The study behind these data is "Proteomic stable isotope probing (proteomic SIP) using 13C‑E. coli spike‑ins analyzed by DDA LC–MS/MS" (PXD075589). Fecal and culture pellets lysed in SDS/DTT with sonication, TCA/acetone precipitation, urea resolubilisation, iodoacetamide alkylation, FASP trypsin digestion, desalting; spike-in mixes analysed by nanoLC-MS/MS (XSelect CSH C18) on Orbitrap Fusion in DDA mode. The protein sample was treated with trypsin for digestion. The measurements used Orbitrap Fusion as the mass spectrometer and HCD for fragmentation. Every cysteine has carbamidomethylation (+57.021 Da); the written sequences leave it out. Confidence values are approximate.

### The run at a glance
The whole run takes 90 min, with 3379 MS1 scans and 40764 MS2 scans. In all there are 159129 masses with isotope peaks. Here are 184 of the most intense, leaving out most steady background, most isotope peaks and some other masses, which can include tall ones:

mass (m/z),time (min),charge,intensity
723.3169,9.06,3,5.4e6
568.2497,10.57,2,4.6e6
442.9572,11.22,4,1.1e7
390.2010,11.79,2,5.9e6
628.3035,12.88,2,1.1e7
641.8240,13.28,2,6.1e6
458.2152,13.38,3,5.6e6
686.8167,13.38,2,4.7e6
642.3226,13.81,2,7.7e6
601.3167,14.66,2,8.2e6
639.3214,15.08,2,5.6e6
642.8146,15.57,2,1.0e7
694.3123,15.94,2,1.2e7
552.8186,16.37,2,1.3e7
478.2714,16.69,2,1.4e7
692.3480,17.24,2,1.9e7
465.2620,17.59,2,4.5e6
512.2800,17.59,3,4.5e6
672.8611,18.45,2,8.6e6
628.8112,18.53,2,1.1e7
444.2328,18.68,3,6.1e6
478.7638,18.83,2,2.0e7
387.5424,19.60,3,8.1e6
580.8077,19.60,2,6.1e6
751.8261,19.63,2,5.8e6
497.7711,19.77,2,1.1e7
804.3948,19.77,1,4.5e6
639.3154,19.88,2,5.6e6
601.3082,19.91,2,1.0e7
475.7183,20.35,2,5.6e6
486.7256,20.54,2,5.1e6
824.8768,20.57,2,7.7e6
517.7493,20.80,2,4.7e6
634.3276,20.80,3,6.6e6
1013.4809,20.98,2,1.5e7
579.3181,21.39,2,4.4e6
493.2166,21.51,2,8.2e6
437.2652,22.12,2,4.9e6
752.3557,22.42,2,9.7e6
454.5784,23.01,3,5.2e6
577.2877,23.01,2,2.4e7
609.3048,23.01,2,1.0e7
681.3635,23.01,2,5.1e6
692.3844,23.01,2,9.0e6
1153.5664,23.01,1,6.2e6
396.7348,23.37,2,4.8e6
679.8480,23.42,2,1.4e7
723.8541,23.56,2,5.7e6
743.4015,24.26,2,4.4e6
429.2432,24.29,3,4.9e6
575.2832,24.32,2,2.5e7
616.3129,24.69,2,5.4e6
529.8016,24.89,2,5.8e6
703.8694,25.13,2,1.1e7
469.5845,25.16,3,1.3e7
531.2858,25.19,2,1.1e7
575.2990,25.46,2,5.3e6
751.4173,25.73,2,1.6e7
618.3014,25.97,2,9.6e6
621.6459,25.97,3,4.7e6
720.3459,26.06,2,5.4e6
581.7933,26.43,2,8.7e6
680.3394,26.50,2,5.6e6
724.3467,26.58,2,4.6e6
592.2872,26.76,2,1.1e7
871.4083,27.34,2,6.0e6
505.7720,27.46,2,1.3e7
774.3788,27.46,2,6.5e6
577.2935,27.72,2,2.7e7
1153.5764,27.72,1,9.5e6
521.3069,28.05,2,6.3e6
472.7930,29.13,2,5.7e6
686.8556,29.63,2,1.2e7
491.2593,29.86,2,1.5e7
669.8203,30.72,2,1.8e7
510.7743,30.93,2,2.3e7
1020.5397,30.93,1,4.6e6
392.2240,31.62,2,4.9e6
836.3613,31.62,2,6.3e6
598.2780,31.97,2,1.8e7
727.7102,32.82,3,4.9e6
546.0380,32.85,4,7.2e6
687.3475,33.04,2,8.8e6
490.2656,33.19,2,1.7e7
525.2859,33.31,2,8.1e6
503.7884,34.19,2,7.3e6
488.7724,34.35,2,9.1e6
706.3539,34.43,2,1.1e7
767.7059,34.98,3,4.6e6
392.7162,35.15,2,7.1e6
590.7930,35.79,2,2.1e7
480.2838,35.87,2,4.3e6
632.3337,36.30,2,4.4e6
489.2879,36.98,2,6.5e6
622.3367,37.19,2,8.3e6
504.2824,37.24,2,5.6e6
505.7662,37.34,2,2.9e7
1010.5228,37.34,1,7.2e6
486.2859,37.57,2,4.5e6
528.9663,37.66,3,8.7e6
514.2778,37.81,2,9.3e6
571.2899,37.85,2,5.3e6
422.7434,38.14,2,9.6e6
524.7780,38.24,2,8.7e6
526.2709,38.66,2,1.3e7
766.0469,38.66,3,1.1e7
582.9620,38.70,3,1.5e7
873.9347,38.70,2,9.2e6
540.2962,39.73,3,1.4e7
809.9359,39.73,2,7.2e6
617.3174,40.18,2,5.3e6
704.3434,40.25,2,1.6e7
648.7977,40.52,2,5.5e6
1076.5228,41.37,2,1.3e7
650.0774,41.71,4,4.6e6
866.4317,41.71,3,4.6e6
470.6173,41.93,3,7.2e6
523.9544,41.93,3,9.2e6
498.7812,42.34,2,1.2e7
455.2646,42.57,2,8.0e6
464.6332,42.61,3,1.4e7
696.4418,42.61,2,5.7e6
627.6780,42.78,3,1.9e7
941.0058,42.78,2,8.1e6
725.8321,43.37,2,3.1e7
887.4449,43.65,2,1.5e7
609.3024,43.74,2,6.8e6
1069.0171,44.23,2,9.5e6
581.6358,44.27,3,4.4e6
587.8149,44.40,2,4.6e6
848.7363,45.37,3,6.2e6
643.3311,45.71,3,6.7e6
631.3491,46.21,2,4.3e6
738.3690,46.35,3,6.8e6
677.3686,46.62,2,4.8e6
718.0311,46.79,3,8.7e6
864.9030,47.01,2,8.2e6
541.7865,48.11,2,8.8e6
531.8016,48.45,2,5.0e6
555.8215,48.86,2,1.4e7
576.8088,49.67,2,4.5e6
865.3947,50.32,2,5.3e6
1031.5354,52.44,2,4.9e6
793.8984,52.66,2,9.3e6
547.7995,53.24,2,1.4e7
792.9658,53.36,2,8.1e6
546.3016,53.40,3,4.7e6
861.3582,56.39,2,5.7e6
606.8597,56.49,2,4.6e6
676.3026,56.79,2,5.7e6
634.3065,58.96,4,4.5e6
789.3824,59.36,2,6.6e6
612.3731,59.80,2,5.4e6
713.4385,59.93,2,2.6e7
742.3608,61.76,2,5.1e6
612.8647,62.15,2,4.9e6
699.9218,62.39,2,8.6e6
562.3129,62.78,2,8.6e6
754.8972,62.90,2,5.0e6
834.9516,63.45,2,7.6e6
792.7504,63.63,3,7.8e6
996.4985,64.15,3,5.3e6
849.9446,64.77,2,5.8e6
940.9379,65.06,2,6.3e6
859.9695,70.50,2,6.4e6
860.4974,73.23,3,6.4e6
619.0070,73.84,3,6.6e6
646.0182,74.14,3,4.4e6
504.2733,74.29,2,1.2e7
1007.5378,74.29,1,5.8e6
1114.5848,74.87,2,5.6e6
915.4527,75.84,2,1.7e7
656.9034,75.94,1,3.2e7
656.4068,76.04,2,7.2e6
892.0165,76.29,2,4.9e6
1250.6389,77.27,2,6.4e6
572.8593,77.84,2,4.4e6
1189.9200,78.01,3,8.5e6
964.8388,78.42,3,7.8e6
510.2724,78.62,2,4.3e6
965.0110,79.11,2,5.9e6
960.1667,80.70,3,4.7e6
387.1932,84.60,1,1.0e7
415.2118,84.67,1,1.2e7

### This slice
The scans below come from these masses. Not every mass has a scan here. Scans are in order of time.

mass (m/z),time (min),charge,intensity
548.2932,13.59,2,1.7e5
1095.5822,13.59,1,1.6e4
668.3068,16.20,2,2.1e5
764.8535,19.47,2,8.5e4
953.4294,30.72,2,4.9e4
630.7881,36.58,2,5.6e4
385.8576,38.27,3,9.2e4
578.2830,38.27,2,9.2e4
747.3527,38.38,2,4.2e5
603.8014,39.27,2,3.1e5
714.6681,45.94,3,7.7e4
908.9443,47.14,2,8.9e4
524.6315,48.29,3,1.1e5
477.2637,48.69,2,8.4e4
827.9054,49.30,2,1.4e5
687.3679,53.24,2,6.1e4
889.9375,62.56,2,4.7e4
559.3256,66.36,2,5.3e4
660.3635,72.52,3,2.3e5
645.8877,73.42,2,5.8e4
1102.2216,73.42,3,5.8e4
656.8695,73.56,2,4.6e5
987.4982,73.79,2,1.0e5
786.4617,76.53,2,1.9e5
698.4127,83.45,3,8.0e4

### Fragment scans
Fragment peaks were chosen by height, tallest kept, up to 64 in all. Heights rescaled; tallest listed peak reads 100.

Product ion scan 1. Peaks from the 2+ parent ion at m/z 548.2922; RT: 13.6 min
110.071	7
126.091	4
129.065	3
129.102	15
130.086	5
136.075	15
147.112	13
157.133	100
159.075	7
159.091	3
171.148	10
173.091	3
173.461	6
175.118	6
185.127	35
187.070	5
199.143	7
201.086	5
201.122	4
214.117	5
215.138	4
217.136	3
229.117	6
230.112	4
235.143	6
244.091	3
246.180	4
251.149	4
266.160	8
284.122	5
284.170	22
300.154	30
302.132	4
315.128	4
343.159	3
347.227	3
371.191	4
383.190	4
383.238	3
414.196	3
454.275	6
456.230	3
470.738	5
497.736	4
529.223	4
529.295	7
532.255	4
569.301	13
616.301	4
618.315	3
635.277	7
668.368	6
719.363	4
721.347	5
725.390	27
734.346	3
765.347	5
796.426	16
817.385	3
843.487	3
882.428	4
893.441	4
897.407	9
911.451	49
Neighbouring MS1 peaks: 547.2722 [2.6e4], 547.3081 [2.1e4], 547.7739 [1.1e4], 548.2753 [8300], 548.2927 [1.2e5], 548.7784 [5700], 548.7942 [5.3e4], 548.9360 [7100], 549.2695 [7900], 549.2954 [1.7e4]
Matched peaks:
- 147.112: y1 +K
- 284.170: y2 +H
- 383.238: y3 +V
- 454.275: y4 +A
- 569.301: y5 +D
- 668.368: y6 +V
- 725.390: y7 +G
- 796.426: y8 +A
- 911.451: y9 +D
- 456.230: y9++
- 185.127: b2 +AI
- 300.154: b3 +D
- 371.191: b4 +A
- 129.102: y1-H2O
- 130.086: y1-NH3
- 266.160: y2-H2O
- 893.441: y9-H2O
- 157.133: a2
- 129.065: internal AG
- 159.075: internal DA-CO
- 187.070: internal DA
- 201.122: internal ID-CO
- 229.117: internal ID
- 244.091: internal DAG
- 343.159: internal DAGV
- 110.071: H immonium
Top candidate: AIDAGVDAVHK - firm

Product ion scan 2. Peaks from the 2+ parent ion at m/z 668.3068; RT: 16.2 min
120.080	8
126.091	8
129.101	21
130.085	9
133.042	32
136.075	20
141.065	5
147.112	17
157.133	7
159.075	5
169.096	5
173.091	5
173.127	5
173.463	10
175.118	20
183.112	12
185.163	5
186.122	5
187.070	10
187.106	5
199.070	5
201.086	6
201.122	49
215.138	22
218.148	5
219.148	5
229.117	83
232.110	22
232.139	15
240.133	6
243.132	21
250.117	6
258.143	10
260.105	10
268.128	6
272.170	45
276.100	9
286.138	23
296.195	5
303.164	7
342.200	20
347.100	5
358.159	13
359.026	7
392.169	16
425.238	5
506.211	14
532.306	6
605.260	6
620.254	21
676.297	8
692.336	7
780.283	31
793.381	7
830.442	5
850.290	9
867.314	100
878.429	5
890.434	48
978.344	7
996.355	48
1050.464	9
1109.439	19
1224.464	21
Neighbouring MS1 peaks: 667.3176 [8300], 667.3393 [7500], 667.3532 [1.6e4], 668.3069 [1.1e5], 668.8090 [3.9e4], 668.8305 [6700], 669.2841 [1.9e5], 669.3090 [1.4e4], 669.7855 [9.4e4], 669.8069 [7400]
Matched peaks:
- 147.112: y1 +K
- 532.306: y5
- 692.336: y6 +C
- 793.381: y7 +T
- 890.434: y8 +P
- 1050.464: y9 +C
- 187.070: b2 +AD
- 286.138: b3 +V
- 129.101: y1-H2O
- 130.085: y1-NH3
- 268.128: b3-H2O
- 159.075: a2
- 258.143: a3
- 133.042: C(cam) immonium
Top candidate: ADVCPTCGTNLK - firm

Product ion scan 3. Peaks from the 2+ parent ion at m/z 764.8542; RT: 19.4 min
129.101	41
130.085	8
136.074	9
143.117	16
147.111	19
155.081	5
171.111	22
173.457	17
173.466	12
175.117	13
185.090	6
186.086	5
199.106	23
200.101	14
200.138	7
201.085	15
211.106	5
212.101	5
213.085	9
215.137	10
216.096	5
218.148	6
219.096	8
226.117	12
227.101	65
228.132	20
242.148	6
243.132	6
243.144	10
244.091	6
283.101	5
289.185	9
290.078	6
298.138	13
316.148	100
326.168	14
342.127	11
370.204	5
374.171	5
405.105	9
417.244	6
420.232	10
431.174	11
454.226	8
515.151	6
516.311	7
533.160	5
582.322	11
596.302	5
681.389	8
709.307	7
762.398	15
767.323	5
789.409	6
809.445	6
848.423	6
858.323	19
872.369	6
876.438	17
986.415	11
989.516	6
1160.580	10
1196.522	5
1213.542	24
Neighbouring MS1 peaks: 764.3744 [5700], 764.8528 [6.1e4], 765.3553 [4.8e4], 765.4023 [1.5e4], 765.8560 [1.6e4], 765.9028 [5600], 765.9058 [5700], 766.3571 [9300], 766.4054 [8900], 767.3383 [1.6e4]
Matched peaks:
- 219.096: y2 +EA
- 316.148: y3 +P
- 431.174: y4 +D
- 228.132: b2 +IN
- 582.322: b5 +KPE
- 681.389: b6 +V
- 809.445: b7 +Q
- 1213.542: b10 +CED
- 201.085: y2-H2O
- 298.138: y3-H2O
- 211.106: b2-NH3
- 1196.522: b10-NH3
- 200.138: a2
- 326.168: internal PEV
- 342.127: internal EDP
- 405.105: internal CED
- 454.226: internal PEVQ
- 533.160: internal QCED
Top candidate: INKPEVQCEDPEA - firm

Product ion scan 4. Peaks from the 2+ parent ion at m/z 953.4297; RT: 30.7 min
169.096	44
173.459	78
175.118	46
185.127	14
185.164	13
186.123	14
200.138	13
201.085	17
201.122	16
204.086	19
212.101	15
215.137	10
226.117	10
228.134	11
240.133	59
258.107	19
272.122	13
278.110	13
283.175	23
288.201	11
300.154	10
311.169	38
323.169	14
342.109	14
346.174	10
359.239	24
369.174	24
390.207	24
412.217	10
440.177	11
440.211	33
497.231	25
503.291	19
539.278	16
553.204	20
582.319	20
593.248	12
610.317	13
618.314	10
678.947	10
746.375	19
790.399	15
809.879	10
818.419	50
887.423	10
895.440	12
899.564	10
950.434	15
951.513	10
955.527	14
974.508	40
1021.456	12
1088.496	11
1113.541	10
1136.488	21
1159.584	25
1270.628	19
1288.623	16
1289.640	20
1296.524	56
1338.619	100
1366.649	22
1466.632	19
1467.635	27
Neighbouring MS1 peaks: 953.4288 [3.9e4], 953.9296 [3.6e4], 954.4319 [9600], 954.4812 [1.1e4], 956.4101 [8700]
Matched peaks:
- 175.118: y1 +R
- 390.207: y3 +SQ
- 503.291: y4 +L
- 790.399: y7 +GTE
- 950.434: y8 +C
- 1136.488: y10 +DA
- 1296.524: y11 +C
- 1466.632: y13 +GI
- 169.096: b2 +AP
- 240.133: b3 +A
- 311.169: b4 +A
- 440.211: b5 +E
- 497.231: b6 +G
- 610.317: b7 +I
- 283.175: a4
- 412.217: a5
- 582.319: a7
- 258.107: internal AEG
- 272.122: internal AAE
- 300.154: internal EGI
- 369.174: internal PAAE
- 539.278: internal PAAEGI
- 1467.635: y13 M+1
Top candidate: APAAEGICDACGTELSQR - firm

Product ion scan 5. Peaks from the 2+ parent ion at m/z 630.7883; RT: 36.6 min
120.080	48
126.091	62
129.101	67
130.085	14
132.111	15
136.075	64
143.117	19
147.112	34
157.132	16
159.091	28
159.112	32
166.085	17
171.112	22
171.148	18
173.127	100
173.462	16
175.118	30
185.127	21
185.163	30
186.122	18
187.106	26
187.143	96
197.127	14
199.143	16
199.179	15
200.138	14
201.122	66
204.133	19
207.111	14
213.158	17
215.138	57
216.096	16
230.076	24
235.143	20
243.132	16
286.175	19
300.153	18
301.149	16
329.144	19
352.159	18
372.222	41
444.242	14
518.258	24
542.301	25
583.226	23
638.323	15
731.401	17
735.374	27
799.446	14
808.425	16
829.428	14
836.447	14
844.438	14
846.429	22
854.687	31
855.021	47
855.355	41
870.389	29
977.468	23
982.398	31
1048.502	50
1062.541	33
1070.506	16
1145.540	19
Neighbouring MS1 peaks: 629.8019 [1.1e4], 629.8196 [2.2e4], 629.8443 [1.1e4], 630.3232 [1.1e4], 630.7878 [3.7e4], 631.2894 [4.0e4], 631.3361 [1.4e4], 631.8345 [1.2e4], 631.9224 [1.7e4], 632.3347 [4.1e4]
Matched peaks:
- 166.085: y1 +F
- 1145.540: y10
- 352.159: b3 +DVH
- 583.226: b5 +AC
- 982.398: b9
- 187.106: a2
- 120.080: F immonium
Top candidate: DVHACPSSQIF - tentative

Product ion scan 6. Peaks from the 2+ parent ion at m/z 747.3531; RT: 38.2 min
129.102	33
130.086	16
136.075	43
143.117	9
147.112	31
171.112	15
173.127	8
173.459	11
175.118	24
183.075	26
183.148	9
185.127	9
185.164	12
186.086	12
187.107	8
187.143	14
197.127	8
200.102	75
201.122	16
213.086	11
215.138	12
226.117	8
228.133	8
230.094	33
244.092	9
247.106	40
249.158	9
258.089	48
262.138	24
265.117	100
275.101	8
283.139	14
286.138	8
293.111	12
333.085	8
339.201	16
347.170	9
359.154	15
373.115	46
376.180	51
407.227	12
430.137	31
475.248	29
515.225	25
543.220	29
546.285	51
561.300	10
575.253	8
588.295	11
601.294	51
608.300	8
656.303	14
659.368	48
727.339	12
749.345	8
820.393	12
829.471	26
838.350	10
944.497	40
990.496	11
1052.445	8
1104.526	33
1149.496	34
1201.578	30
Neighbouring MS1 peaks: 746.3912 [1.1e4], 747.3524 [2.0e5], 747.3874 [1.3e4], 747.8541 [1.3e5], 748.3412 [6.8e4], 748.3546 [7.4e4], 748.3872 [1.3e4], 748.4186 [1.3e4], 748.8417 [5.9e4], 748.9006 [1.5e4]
Matched peaks:
- 147.112: y1 +K
- 262.138: y2 +D
- 376.180: y3 +N
- 475.248: y4 +V
- 546.285: y5 +A
- 659.368: y6 +I
- 829.471: y8 +GI
- 944.497: y9 +D
- 1104.526: y10 +C
- 1201.578: y11 +P
- 601.294: y11++
- 293.111: b2 +EY
- 129.102: y1-H2O
- 130.086: y1-NH3
- 359.154: y3-NH3
- 275.101: b2-H2O
- 265.117: a2
- 143.117: internal GI-CO
- 171.112: internal GI
- 185.127: internal IA
- 230.094: internal PC-CO
- 258.089: internal PC
- 286.138: internal DGI
- 333.085: internal CDG
- 373.115: internal PCD
- 430.137: internal PCDG
- 543.220: internal PCDGI
- 656.303: internal PCDGII
- 136.075: Y immonium
Top candidate: EYPCDGIIAVNDK - firm

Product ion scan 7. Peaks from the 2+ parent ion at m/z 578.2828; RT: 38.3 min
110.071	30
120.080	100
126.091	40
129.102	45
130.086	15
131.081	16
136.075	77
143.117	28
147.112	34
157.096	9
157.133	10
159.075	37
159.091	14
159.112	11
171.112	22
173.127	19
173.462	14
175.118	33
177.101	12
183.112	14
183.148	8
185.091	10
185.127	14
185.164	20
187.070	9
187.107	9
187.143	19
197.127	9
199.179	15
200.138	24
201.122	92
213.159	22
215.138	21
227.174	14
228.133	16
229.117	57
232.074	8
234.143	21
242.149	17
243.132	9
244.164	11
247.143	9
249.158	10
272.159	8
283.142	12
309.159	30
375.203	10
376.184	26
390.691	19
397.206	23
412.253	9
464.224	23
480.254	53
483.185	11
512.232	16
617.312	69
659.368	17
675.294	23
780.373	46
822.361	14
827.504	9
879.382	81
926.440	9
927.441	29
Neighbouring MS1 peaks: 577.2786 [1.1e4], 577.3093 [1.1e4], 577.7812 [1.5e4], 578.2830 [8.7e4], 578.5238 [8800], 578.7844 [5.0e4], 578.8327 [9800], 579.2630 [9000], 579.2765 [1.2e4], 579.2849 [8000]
Matched peaks:
- 175.118: y1 +R
- 480.254: y4 +GTF
- 617.312: y5 +H
- 309.159: y5++
- 780.373: y6 +Y
- 390.691: y6++
- 927.441: y7 +F
- 464.224: y7++
- 229.117: b2 +DL
- 376.184: b3 +F
- 201.122: a2
- 131.081: internal GT-CO
- 159.075: internal GT
- 110.071: H immonium
- 120.080: F immonium
- 136.075: Y immonium
Top candidate: DLFYHGTFR - firm

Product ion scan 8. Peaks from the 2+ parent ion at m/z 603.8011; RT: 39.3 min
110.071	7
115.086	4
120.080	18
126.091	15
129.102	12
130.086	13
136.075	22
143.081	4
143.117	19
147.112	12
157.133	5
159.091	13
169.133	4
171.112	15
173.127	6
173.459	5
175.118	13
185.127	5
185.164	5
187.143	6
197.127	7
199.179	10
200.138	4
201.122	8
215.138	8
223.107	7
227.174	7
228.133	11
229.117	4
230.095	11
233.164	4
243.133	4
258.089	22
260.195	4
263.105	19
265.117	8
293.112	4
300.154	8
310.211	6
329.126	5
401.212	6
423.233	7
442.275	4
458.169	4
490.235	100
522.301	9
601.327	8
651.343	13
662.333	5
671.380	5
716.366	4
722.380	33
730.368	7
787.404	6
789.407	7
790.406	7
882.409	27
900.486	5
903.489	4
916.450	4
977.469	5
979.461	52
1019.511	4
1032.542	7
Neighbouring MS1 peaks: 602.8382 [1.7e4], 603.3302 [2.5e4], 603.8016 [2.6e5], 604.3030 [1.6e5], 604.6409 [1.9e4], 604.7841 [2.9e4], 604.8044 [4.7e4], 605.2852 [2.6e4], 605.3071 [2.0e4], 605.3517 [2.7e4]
Matched peaks:
- 175.118: y1 +R
- 423.233: y3 +TF
- 522.301: y4 +V
- 651.343: y5 +E
- 722.380: y6 +A
- 882.409: y7 +C
- 979.461: y8 +P
- 490.235: y8++
- 228.133: b3 +GGL
- 200.138: a3
- 143.117: internal GL-CO
- 171.112: internal GL
- 173.127: internal VT-CO
- 201.122: internal VT
- 229.117: internal EV
- 230.095: internal PC-CO
- 258.089: internal PC
- 300.154: internal AEV
- 329.126: internal PCA
- 458.169: internal PCAE
- 120.080: F immonium
Top candidate: GGLPCAEVTFR - firm

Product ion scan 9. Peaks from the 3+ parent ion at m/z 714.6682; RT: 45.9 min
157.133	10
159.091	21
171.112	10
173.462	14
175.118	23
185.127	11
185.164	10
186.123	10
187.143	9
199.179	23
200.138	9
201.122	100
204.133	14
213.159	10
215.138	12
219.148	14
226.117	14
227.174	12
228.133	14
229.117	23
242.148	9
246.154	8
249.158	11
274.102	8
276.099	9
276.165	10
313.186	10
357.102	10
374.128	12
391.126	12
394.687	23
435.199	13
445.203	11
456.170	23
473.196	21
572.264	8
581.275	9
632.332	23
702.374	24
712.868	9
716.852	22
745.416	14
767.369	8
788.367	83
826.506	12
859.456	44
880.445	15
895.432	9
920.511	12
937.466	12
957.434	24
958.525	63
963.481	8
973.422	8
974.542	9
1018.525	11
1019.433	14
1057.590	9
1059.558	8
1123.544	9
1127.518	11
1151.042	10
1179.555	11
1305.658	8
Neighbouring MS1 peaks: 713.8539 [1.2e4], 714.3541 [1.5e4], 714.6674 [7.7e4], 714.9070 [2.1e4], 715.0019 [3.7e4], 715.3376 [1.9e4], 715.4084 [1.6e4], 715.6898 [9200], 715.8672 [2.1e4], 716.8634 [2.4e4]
Matched peaks:
- 435.199: y4
- 788.367: y7 +PQQ
- 394.687: y7++
- 1019.433: y9 +CA
- 957.434: y18++
- 229.117: b2 +DI
- 880.445: b9
- 937.466: b10 +G
- 1123.544: b11 +W
- 201.122: a2
- 159.091: W immonium
Top candidate: DISGLTHGVGWCAPQQGACK - good

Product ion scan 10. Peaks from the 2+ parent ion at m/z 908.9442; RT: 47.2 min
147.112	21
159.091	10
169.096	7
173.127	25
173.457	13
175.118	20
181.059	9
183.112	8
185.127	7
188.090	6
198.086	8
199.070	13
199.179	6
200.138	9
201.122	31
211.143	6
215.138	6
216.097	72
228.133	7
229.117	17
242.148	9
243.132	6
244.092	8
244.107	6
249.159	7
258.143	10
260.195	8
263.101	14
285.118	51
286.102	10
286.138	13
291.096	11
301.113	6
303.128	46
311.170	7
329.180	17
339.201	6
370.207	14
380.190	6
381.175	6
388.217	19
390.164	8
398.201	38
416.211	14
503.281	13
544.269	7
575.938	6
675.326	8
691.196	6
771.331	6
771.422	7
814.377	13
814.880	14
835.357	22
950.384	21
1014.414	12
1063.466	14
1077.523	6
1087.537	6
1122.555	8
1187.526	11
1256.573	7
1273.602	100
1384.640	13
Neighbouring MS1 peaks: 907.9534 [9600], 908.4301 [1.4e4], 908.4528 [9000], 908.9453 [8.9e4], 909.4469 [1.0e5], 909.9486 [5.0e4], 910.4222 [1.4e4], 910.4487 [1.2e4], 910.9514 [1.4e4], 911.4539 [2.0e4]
Matched peaks:
- 147.112: y1 +K
- 260.195: y2 +I
- 503.281: y4 +NE
- 675.326: y6 +GD
- 835.357: y7 +C
- 950.384: y8 +D
- 1063.466: y9 +L
- 1273.602: y11 +PL
- 216.097: b2 +SQ
- 303.128: b3 +S
- 416.211: b4 +L
- 544.269: b5 +Q
- 1256.573: y11-NH3
- 1384.640: y12-NH3
- 198.086: b2-H2O
- 199.070: b2-NH3
- 285.118: b3-H2O
- 286.102: b3-NH3
- 398.201: b4-H2O
- 388.217: a4
- 173.127: internal SL-CO
- 183.112: internal SL-H2O
- 201.122: internal SL
- 211.143: internal PL
- 215.138: internal EI-CO
- 229.117: internal LD
- 242.148: internal LQ
- 243.132: internal EI
- 244.092: internal NE
- 311.170: internal QSL-H2O
- 329.180: internal QSL
- 339.201: internal LQP
Top candidate: SQSLQPLLDCGDNEIK - firm

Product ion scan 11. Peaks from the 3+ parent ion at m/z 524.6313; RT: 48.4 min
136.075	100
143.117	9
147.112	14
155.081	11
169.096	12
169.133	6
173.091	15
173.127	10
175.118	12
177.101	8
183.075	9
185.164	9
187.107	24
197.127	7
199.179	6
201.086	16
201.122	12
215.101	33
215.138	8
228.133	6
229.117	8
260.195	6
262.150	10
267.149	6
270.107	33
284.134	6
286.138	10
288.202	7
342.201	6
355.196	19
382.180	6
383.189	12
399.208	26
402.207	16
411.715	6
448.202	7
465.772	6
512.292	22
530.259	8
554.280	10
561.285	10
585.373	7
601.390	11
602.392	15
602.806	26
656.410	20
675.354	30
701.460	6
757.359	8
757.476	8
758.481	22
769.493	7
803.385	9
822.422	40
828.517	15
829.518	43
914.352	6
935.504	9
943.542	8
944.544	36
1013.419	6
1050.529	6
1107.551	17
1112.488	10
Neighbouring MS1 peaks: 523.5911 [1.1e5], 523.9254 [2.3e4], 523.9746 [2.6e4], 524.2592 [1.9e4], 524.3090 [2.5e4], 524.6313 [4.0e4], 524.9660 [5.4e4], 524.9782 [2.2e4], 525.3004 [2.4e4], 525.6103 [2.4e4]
Matched peaks: no ion series assigned
Top candidate: unidentified
Several fragments fit a peptide of similar m/z: EAYPGDIFYLHSR, charge 3, m/z 523.26; its peaks: y1 175.118, b2 201.086, y2 262.150, y3 399.208, y4 512.292, y5 675.354, y6 822.422, y7 935.504, y9 1107.551

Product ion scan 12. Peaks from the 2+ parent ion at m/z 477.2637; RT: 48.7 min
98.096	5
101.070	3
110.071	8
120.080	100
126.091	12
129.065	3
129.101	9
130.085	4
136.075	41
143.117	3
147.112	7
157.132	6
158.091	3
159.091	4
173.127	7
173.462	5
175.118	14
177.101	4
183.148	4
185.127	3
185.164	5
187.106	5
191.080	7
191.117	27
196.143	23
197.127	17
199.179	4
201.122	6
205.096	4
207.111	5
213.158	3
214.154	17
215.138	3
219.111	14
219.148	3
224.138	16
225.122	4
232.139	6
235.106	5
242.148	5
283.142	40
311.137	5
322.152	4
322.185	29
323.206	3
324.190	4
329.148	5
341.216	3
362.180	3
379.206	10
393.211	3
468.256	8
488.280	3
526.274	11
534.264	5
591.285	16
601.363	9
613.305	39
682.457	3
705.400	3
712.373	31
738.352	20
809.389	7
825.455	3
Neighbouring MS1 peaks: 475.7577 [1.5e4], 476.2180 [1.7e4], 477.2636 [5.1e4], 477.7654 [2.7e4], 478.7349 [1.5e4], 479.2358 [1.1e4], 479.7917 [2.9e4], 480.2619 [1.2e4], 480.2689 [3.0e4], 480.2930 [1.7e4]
Matched peaks:
- 175.118: y1 +R
- 232.139: y2 +G
- 379.206: y3 +F
- 526.274: y4 +F
- 613.305: y5 +S
- 712.373: y6 +V
- 825.455: y7 +L
- 242.148: b2 +QL
- 341.216: b3 +V
- 158.091: y1-NH3
- 362.180: y3-NH3
- 224.138: b2-H2O
- 225.122: b2-NH3
- 323.206: b3-H2O
- 324.190: b3-NH3
- 101.070: a1
- 214.154: a2
- 468.256: precursor-H2O++
- 177.101: internal FG-CO
- 185.164: internal LV-CO
- 187.106: internal VS
- 205.096: internal FG
- 207.111: internal SF-CO
- 213.158: internal LV
- 235.106: internal SF
- 120.080: F immonium
Top candidate: QLVSFFGR - firm

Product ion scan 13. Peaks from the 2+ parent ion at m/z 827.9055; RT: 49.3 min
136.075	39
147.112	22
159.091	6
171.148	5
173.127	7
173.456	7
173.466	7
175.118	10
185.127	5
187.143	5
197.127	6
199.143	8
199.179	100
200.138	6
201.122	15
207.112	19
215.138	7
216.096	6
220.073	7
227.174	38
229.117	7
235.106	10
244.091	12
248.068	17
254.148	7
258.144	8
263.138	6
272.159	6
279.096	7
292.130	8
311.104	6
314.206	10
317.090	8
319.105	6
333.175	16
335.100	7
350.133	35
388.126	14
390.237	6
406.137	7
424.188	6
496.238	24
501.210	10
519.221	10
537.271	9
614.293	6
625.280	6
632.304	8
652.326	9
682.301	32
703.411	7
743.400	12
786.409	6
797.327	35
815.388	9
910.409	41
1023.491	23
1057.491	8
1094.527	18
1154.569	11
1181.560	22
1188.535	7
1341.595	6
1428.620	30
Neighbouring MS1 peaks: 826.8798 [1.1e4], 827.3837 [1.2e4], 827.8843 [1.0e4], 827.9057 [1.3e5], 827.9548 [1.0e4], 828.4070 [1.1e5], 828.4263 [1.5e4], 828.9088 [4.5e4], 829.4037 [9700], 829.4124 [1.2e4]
Matched peaks:
- 147.112: y1 +K
- 333.175: y3 +GE
- 496.238: y4 +Y
- 625.280: y5 +E
- 682.301: y6 +G
- 797.327: y7 +D
- 910.409: y8 +L
- 1023.491: y9 +L
- 1094.527: y10 +A
- 1181.560: y11 +S
- 1341.595: y12 +C
- 1428.620: y13 +S
- 227.174: b2 +LI
- 314.206: b3 +S
- 632.304: b6 +CSA
- 258.144: y2-H2O
- 614.293: b6-H2O
- 199.179: a2
- 173.127: internal IS-CO
- 185.127: internal AL
- 201.122: internal IS
- 220.073: internal SC-CO
- 229.117: internal LD
- 248.068: internal SC
- 254.148: internal SAL-H2O
- 272.159: internal SAL
- 317.090: internal SCS-H2O
- 319.105: internal CSA
- 335.100: internal SCS
- 350.133: internal GEY
- 406.137: internal SCSA
- 136.075: Y immonium
Top candidate: LISCSALLDGEYGEK - firm

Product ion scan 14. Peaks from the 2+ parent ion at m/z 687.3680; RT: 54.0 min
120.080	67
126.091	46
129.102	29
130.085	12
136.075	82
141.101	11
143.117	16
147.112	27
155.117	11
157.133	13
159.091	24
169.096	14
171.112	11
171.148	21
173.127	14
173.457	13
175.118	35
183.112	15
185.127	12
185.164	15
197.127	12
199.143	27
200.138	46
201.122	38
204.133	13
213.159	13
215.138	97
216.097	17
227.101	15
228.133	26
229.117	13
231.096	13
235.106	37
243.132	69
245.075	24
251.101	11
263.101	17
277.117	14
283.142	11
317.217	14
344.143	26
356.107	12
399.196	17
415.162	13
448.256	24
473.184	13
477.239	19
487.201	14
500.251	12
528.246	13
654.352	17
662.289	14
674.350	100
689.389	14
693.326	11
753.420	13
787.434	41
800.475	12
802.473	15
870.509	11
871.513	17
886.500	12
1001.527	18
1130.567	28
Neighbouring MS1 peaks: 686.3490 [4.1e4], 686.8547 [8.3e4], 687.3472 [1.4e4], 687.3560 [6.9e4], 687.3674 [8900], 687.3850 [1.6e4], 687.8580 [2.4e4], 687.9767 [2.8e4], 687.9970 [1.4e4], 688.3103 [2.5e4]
Matched peaks:
- 175.118: y1 +R
- 477.239: y5
- 689.389: y7 +LV
- 802.473: y8 +I
- 229.117: b2 +DI
- 344.143: b3 +D
- 473.184: b4 +E
- 201.122: a2
Top candidate: DIDEVILVGGSTR - good
Likely co-fragmented peptide: LEEDVLPEMGIK, charge 2, m/z 686.85; its peaks: y1 147.112, b2 243.132, y3 317.217, y4 448.256, b4 487.201, y6 674.350, y7 787.434, y8 886.500, y9 1001.527, y10 1130.567

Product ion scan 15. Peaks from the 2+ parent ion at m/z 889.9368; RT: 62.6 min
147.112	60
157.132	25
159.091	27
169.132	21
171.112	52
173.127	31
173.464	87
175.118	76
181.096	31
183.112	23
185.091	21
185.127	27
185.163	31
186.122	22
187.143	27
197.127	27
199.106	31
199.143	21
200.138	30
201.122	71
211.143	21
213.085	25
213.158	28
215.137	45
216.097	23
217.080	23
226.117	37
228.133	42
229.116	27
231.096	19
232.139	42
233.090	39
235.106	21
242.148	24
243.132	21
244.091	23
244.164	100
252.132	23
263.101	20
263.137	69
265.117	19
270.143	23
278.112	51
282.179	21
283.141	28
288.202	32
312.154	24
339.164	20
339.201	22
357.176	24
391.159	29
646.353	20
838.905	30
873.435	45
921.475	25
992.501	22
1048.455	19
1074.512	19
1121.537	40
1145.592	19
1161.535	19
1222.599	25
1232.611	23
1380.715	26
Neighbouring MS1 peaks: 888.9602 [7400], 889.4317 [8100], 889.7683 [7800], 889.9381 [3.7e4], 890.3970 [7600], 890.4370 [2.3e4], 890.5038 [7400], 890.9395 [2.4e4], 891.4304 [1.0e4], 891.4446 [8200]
Matched peaks:
- 147.112: y1 +K
- 244.164: y2 +P
- 1232.611: y10
- 278.112: b2 +YN
Top candidate: YNPTASYVTYFEVPK - good

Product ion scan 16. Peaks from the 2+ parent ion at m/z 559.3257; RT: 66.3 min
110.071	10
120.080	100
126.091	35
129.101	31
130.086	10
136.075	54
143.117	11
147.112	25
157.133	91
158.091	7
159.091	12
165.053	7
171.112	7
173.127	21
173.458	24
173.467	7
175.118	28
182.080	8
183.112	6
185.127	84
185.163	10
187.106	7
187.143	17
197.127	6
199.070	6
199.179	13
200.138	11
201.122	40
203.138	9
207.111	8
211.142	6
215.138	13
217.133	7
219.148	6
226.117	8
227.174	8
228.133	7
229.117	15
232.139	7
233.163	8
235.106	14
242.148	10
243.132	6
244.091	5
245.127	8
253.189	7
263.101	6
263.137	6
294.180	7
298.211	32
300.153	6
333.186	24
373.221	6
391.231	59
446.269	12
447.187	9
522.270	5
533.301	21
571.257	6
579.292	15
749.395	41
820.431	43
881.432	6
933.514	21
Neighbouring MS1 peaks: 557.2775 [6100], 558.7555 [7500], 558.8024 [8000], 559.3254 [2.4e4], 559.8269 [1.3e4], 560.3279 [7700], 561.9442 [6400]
Matched peaks:
- 147.112: y1 +K
- 294.180: y2 +F
- 391.231: y3 +P
- 522.270: y4 +M
- 579.292: y5 +G
- 749.395: y7 +GL
- 820.431: y8 +A
- 933.514: y9 +L
- 185.127: b2 +AL
- 298.211: b3 +L
- 129.101: y1-H2O
- 130.086: y1-NH3
- 373.221: y3-H2O
- 157.133: a2
- 143.117: internal GL-CO
- 171.112: internal GL
- 199.179: internal LL-CO
- 217.133: internal PF-CO
- 227.174: internal LL
- 228.133: internal GLG
- 242.148: internal LAG
- 245.127: internal PF
- 120.080: F immonium
Top candidate: ALLAGLGMPFK - firm

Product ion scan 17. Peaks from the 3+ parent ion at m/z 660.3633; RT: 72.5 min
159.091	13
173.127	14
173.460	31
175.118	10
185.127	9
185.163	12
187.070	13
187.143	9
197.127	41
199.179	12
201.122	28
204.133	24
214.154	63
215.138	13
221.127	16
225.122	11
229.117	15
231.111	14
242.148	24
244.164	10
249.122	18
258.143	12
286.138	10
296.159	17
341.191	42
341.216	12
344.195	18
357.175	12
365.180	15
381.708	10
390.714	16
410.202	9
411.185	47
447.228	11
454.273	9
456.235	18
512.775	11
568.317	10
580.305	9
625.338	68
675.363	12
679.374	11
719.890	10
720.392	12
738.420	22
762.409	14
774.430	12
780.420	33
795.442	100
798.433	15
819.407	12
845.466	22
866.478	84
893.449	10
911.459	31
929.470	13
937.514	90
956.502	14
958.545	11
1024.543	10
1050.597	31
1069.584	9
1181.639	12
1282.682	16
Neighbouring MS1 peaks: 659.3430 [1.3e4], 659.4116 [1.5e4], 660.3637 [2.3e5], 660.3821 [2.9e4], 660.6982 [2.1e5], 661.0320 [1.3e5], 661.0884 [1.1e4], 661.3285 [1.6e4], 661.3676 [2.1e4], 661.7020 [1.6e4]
Matched peaks:
- 204.133: y2 +GK
- 341.191: y3 +H
- 454.273: y4 +I
- 568.317: y5 +N
- 625.338: y6 +G
- 738.420: y7 +I
- 795.442: y8 +G
- 866.478: y9 +A
- 937.514: y10 +A
- 1050.597: y11 +L
- 1181.639: y12 +M
- 1282.682: y13 +T
- 719.890: y15++ +GV
- 242.148: b2 +QI
- 798.433: b8
- 929.470: b9 +M
- 225.122: b2-NH3
- 296.159: b3-NH3
- 410.202: b4-H2O
- 411.185: b4-NH3
- 580.305: b6-H2O
- 679.374: b7-H2O
- 780.420: b8-H2O
- 911.459: b9-H2O
- 1024.543: b10-H2O
- 214.154: a2
- 173.127: internal VT-CO
- 185.127: internal IA
- 187.070: internal AD
- 201.122: internal VT
- 229.117: internal DL
- 258.143: internal GVT
- 286.138: internal DLG
- 357.175: internal ADLG
- 720.392: y15++ M+1
Top candidate: QIADLGVTMLAAGIGNIHGK - firm

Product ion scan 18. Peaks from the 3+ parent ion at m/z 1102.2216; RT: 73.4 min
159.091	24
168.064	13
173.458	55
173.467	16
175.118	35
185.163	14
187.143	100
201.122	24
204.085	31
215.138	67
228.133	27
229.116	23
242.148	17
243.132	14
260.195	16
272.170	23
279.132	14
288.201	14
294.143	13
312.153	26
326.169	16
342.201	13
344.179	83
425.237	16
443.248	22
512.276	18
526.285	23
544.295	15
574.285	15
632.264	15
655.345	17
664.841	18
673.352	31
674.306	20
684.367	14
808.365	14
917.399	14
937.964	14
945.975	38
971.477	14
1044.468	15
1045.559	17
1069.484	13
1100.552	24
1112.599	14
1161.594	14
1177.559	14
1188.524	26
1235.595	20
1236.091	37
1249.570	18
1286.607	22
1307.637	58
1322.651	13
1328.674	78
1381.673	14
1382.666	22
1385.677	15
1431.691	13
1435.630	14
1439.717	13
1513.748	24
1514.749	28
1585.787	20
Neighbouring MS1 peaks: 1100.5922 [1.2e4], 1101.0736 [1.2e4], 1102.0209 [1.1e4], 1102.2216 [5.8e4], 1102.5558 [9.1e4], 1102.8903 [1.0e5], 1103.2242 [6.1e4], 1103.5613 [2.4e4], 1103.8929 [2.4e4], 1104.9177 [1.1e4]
Matched peaks:
- 260.195: y2 +IK
- 512.276: y4 +HD
- 684.367: y6 +TA
- 1328.674: y12
- 664.841: y12++
- 1513.748: y14 +GQ
- 1307.637: y24++
- 1431.691: y26++ +TF
- 215.138: b2 +TI
- 344.179: b3 +E
- 443.248: b4 +V
- 544.295: b5 +T
- 1439.717: y13-NH3
- 326.169: b3-H2O
- 425.237: b4-H2O
- 526.285: b5-H2O
- 673.352: b6-H2O
- 187.143: a2
- 201.122: internal VT
- 228.133: internal QV
- 229.116: internal EV
- 242.148: internal LAG
- 243.132: internal IE
- 342.201: internal IEV
- 632.264: internal PENYQ
- 1514.749: y14 M+1
Top candidate: TIEVTFPENYQVADLAGQPATFEVTAHDIK - good

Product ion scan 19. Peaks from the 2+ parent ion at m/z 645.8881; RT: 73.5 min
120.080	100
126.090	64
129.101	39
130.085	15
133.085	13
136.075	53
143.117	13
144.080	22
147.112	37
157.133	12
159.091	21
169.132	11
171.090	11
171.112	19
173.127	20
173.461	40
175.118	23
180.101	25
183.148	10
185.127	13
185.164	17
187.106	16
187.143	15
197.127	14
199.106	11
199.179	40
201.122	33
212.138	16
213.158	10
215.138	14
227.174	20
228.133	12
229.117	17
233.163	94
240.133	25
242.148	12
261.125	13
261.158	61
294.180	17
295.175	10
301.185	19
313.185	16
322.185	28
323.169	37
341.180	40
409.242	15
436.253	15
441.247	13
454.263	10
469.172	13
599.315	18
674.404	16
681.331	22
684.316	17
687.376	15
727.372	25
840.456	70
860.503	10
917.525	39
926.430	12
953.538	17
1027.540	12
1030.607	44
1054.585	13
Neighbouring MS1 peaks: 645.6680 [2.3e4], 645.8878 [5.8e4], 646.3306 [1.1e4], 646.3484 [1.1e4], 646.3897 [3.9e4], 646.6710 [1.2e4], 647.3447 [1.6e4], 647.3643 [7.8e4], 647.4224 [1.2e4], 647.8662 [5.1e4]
Matched peaks:
- 147.112: y1 +K
- 674.404: y6
- 860.503: y8 +SV
- 917.525: y9 +G
- 1030.607: y10 +L
- 261.158: b2 +FL
- 129.101: y1-H2O
- 130.085: y1-NH3
- 233.163: a2
- 120.080: F immonium
Top candidate: FLLGSVSLDIVK - good

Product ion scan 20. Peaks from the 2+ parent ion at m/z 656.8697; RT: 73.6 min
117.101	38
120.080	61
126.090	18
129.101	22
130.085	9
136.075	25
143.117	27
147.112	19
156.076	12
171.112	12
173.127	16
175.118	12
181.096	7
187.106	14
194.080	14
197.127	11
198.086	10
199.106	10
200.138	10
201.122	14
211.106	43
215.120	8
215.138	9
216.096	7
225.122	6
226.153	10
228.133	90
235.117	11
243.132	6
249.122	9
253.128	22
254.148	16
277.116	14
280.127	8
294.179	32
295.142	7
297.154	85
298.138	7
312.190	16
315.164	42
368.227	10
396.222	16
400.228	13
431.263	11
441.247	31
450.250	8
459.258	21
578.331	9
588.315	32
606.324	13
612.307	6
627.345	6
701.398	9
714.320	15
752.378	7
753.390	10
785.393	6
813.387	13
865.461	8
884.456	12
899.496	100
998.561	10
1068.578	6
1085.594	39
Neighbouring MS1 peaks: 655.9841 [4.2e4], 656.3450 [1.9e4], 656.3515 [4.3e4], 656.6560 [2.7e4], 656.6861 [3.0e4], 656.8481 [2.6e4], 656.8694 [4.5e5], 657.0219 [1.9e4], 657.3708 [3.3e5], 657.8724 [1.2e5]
Matched peaks:
- 147.112: y1 +K
- 294.179: y2 +F
- 441.247: y3 +F
- 588.315: y4 +F
- 701.398: y5 +L
- 899.496: y7 +PT
- 450.250: y7++
- 998.561: y8 +V
- 1085.594: y9 +S
- 228.133: b2 +VQ
- 315.164: b3 +S
- 129.101: y1-H2O
- 130.085: y1-NH3
- 1068.578: y9-NH3
- 211.106: b2-NH3
- 297.154: b3-H2O
- 298.138: b3-NH3
- 396.222: b4-H2O
- 200.138: a2
- 171.112: internal PT-CO
- 181.096: internal PT-H2O
- 187.106: internal SV
- 197.127: internal VP
- 198.086: internal QS-H2O
- 199.106: internal PT
- 215.138: internal TL
- 216.096: internal QS
- 295.142: internal FF
- 312.190: internal PTL
- 459.258: internal PTLF
- 606.324: internal PTLFF
- 753.390: internal PTLFFF
- 120.080: F immonium
Top candidate: VQSVPTLFFFK - firm

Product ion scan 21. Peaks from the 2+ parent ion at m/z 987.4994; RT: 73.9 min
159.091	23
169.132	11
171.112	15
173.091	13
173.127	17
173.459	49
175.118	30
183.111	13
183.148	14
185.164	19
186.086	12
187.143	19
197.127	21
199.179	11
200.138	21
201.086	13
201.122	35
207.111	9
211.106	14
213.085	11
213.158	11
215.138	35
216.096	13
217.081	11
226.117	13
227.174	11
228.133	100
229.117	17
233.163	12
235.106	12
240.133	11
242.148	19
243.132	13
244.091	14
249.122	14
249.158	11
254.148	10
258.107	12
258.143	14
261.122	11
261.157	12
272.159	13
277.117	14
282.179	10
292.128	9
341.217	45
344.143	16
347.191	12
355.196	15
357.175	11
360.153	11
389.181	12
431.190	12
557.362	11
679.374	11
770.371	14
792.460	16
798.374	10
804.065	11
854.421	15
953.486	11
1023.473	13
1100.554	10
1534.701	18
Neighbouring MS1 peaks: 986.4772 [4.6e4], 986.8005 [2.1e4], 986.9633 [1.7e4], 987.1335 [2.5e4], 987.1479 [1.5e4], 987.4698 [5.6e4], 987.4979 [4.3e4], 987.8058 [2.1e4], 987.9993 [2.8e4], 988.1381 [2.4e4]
Matched peaks:
- 854.421: y7
- 953.486: y8 +V
- 1100.554: y9 +F
- 1534.701: y13
- 228.133: b2 +VQ
- 341.217: b3 +L
- 211.106: b2-NH3
- 200.138: a2
Top candidate: VQLVGDDFFVTNTDYLK - good

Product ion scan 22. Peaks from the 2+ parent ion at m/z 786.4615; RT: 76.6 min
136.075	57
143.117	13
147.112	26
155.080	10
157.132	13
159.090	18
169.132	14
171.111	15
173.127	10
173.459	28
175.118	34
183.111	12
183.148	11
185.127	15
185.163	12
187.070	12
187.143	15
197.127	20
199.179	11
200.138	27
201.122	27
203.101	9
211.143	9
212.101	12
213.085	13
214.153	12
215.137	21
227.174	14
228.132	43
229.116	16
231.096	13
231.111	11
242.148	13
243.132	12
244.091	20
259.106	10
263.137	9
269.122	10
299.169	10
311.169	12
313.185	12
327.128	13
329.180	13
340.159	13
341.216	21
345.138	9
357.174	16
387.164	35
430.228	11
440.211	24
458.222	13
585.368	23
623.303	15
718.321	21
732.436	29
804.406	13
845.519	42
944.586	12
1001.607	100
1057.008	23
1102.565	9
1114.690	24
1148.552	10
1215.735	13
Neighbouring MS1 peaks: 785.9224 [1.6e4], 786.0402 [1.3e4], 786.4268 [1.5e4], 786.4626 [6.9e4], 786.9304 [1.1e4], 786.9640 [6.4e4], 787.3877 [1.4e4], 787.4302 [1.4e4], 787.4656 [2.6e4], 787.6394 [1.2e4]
Matched peaks:
- 175.118: y1 +R
- 585.368: y5
- 732.436: y6 +F
- 845.519: y7 +I
- 944.586: y8 +V
- 1001.607: y9 +G
- 1114.690: y10 +I
- 1215.735: y11 +T
- 171.111: b2 +LG
- 228.132: b3 +G
- 357.174: b4 +E
- 458.222: b5 +T
- 440.211: b5-H2O
- 143.117: a2
- 200.138: a3
- 329.180: a4
- 430.228: a5
- 244.091: internal GGE
- 345.138: internal GGET
Top candidate: LGGETIGVIFPILSR - firm

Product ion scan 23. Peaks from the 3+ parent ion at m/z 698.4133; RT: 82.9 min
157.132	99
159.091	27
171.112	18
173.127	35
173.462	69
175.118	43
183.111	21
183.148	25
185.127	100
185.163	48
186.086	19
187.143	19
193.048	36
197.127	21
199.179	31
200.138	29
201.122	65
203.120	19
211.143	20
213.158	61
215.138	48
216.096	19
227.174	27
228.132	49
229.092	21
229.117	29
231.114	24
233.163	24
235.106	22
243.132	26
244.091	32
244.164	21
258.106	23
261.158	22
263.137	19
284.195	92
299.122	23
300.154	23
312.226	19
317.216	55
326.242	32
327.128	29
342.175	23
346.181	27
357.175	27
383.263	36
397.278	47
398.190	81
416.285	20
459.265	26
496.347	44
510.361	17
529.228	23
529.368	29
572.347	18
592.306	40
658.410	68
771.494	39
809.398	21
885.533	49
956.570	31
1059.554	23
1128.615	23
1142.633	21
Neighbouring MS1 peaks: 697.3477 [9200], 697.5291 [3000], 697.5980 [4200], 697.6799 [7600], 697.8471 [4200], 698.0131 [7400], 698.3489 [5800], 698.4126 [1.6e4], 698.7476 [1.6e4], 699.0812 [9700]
Matched peaks: no ion series assigned
Top candidate: none found

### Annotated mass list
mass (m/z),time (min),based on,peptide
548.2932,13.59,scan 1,AIDAGVDAVHK
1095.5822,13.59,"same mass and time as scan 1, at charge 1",AIDAGVDAVHK
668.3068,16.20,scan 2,ADVCPTCGTNLK
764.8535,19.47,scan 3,INKPEVQCEDPEA
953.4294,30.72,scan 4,APAAEGICDACGTELSQR
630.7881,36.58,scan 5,DVHACPSSQIF (uncertain)
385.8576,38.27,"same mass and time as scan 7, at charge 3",DLFYHGTFR
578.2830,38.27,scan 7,DLFYHGTFR
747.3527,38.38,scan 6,EYPCDGIIAVNDK
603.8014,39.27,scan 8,GGLPCAEVTFR
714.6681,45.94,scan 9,DISGLTHGVGWCAPQQGACK
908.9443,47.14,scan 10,SQSLQPLLDCGDNEIK
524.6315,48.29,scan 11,unlabelled
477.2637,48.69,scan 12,QLVSFFGR
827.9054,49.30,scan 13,LISCSALLDGEYGEK
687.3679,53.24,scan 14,DIDEVILVGGSTR
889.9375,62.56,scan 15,YNPTASYVTYFEVPK
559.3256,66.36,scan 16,ALLAGLGMPFK
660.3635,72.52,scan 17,QIADLGVTMLAAGIGNIHGK
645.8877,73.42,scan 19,FLLGSVSLDIVK
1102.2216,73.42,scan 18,TIEVTFPENYQVADLAGQPATFEVTAHDIK
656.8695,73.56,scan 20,VQSVPTLFFFK
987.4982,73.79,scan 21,VQLVGDDFFVTNTDYLK
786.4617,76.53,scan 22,LGGETIGVIFPILSR
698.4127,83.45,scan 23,unlabelled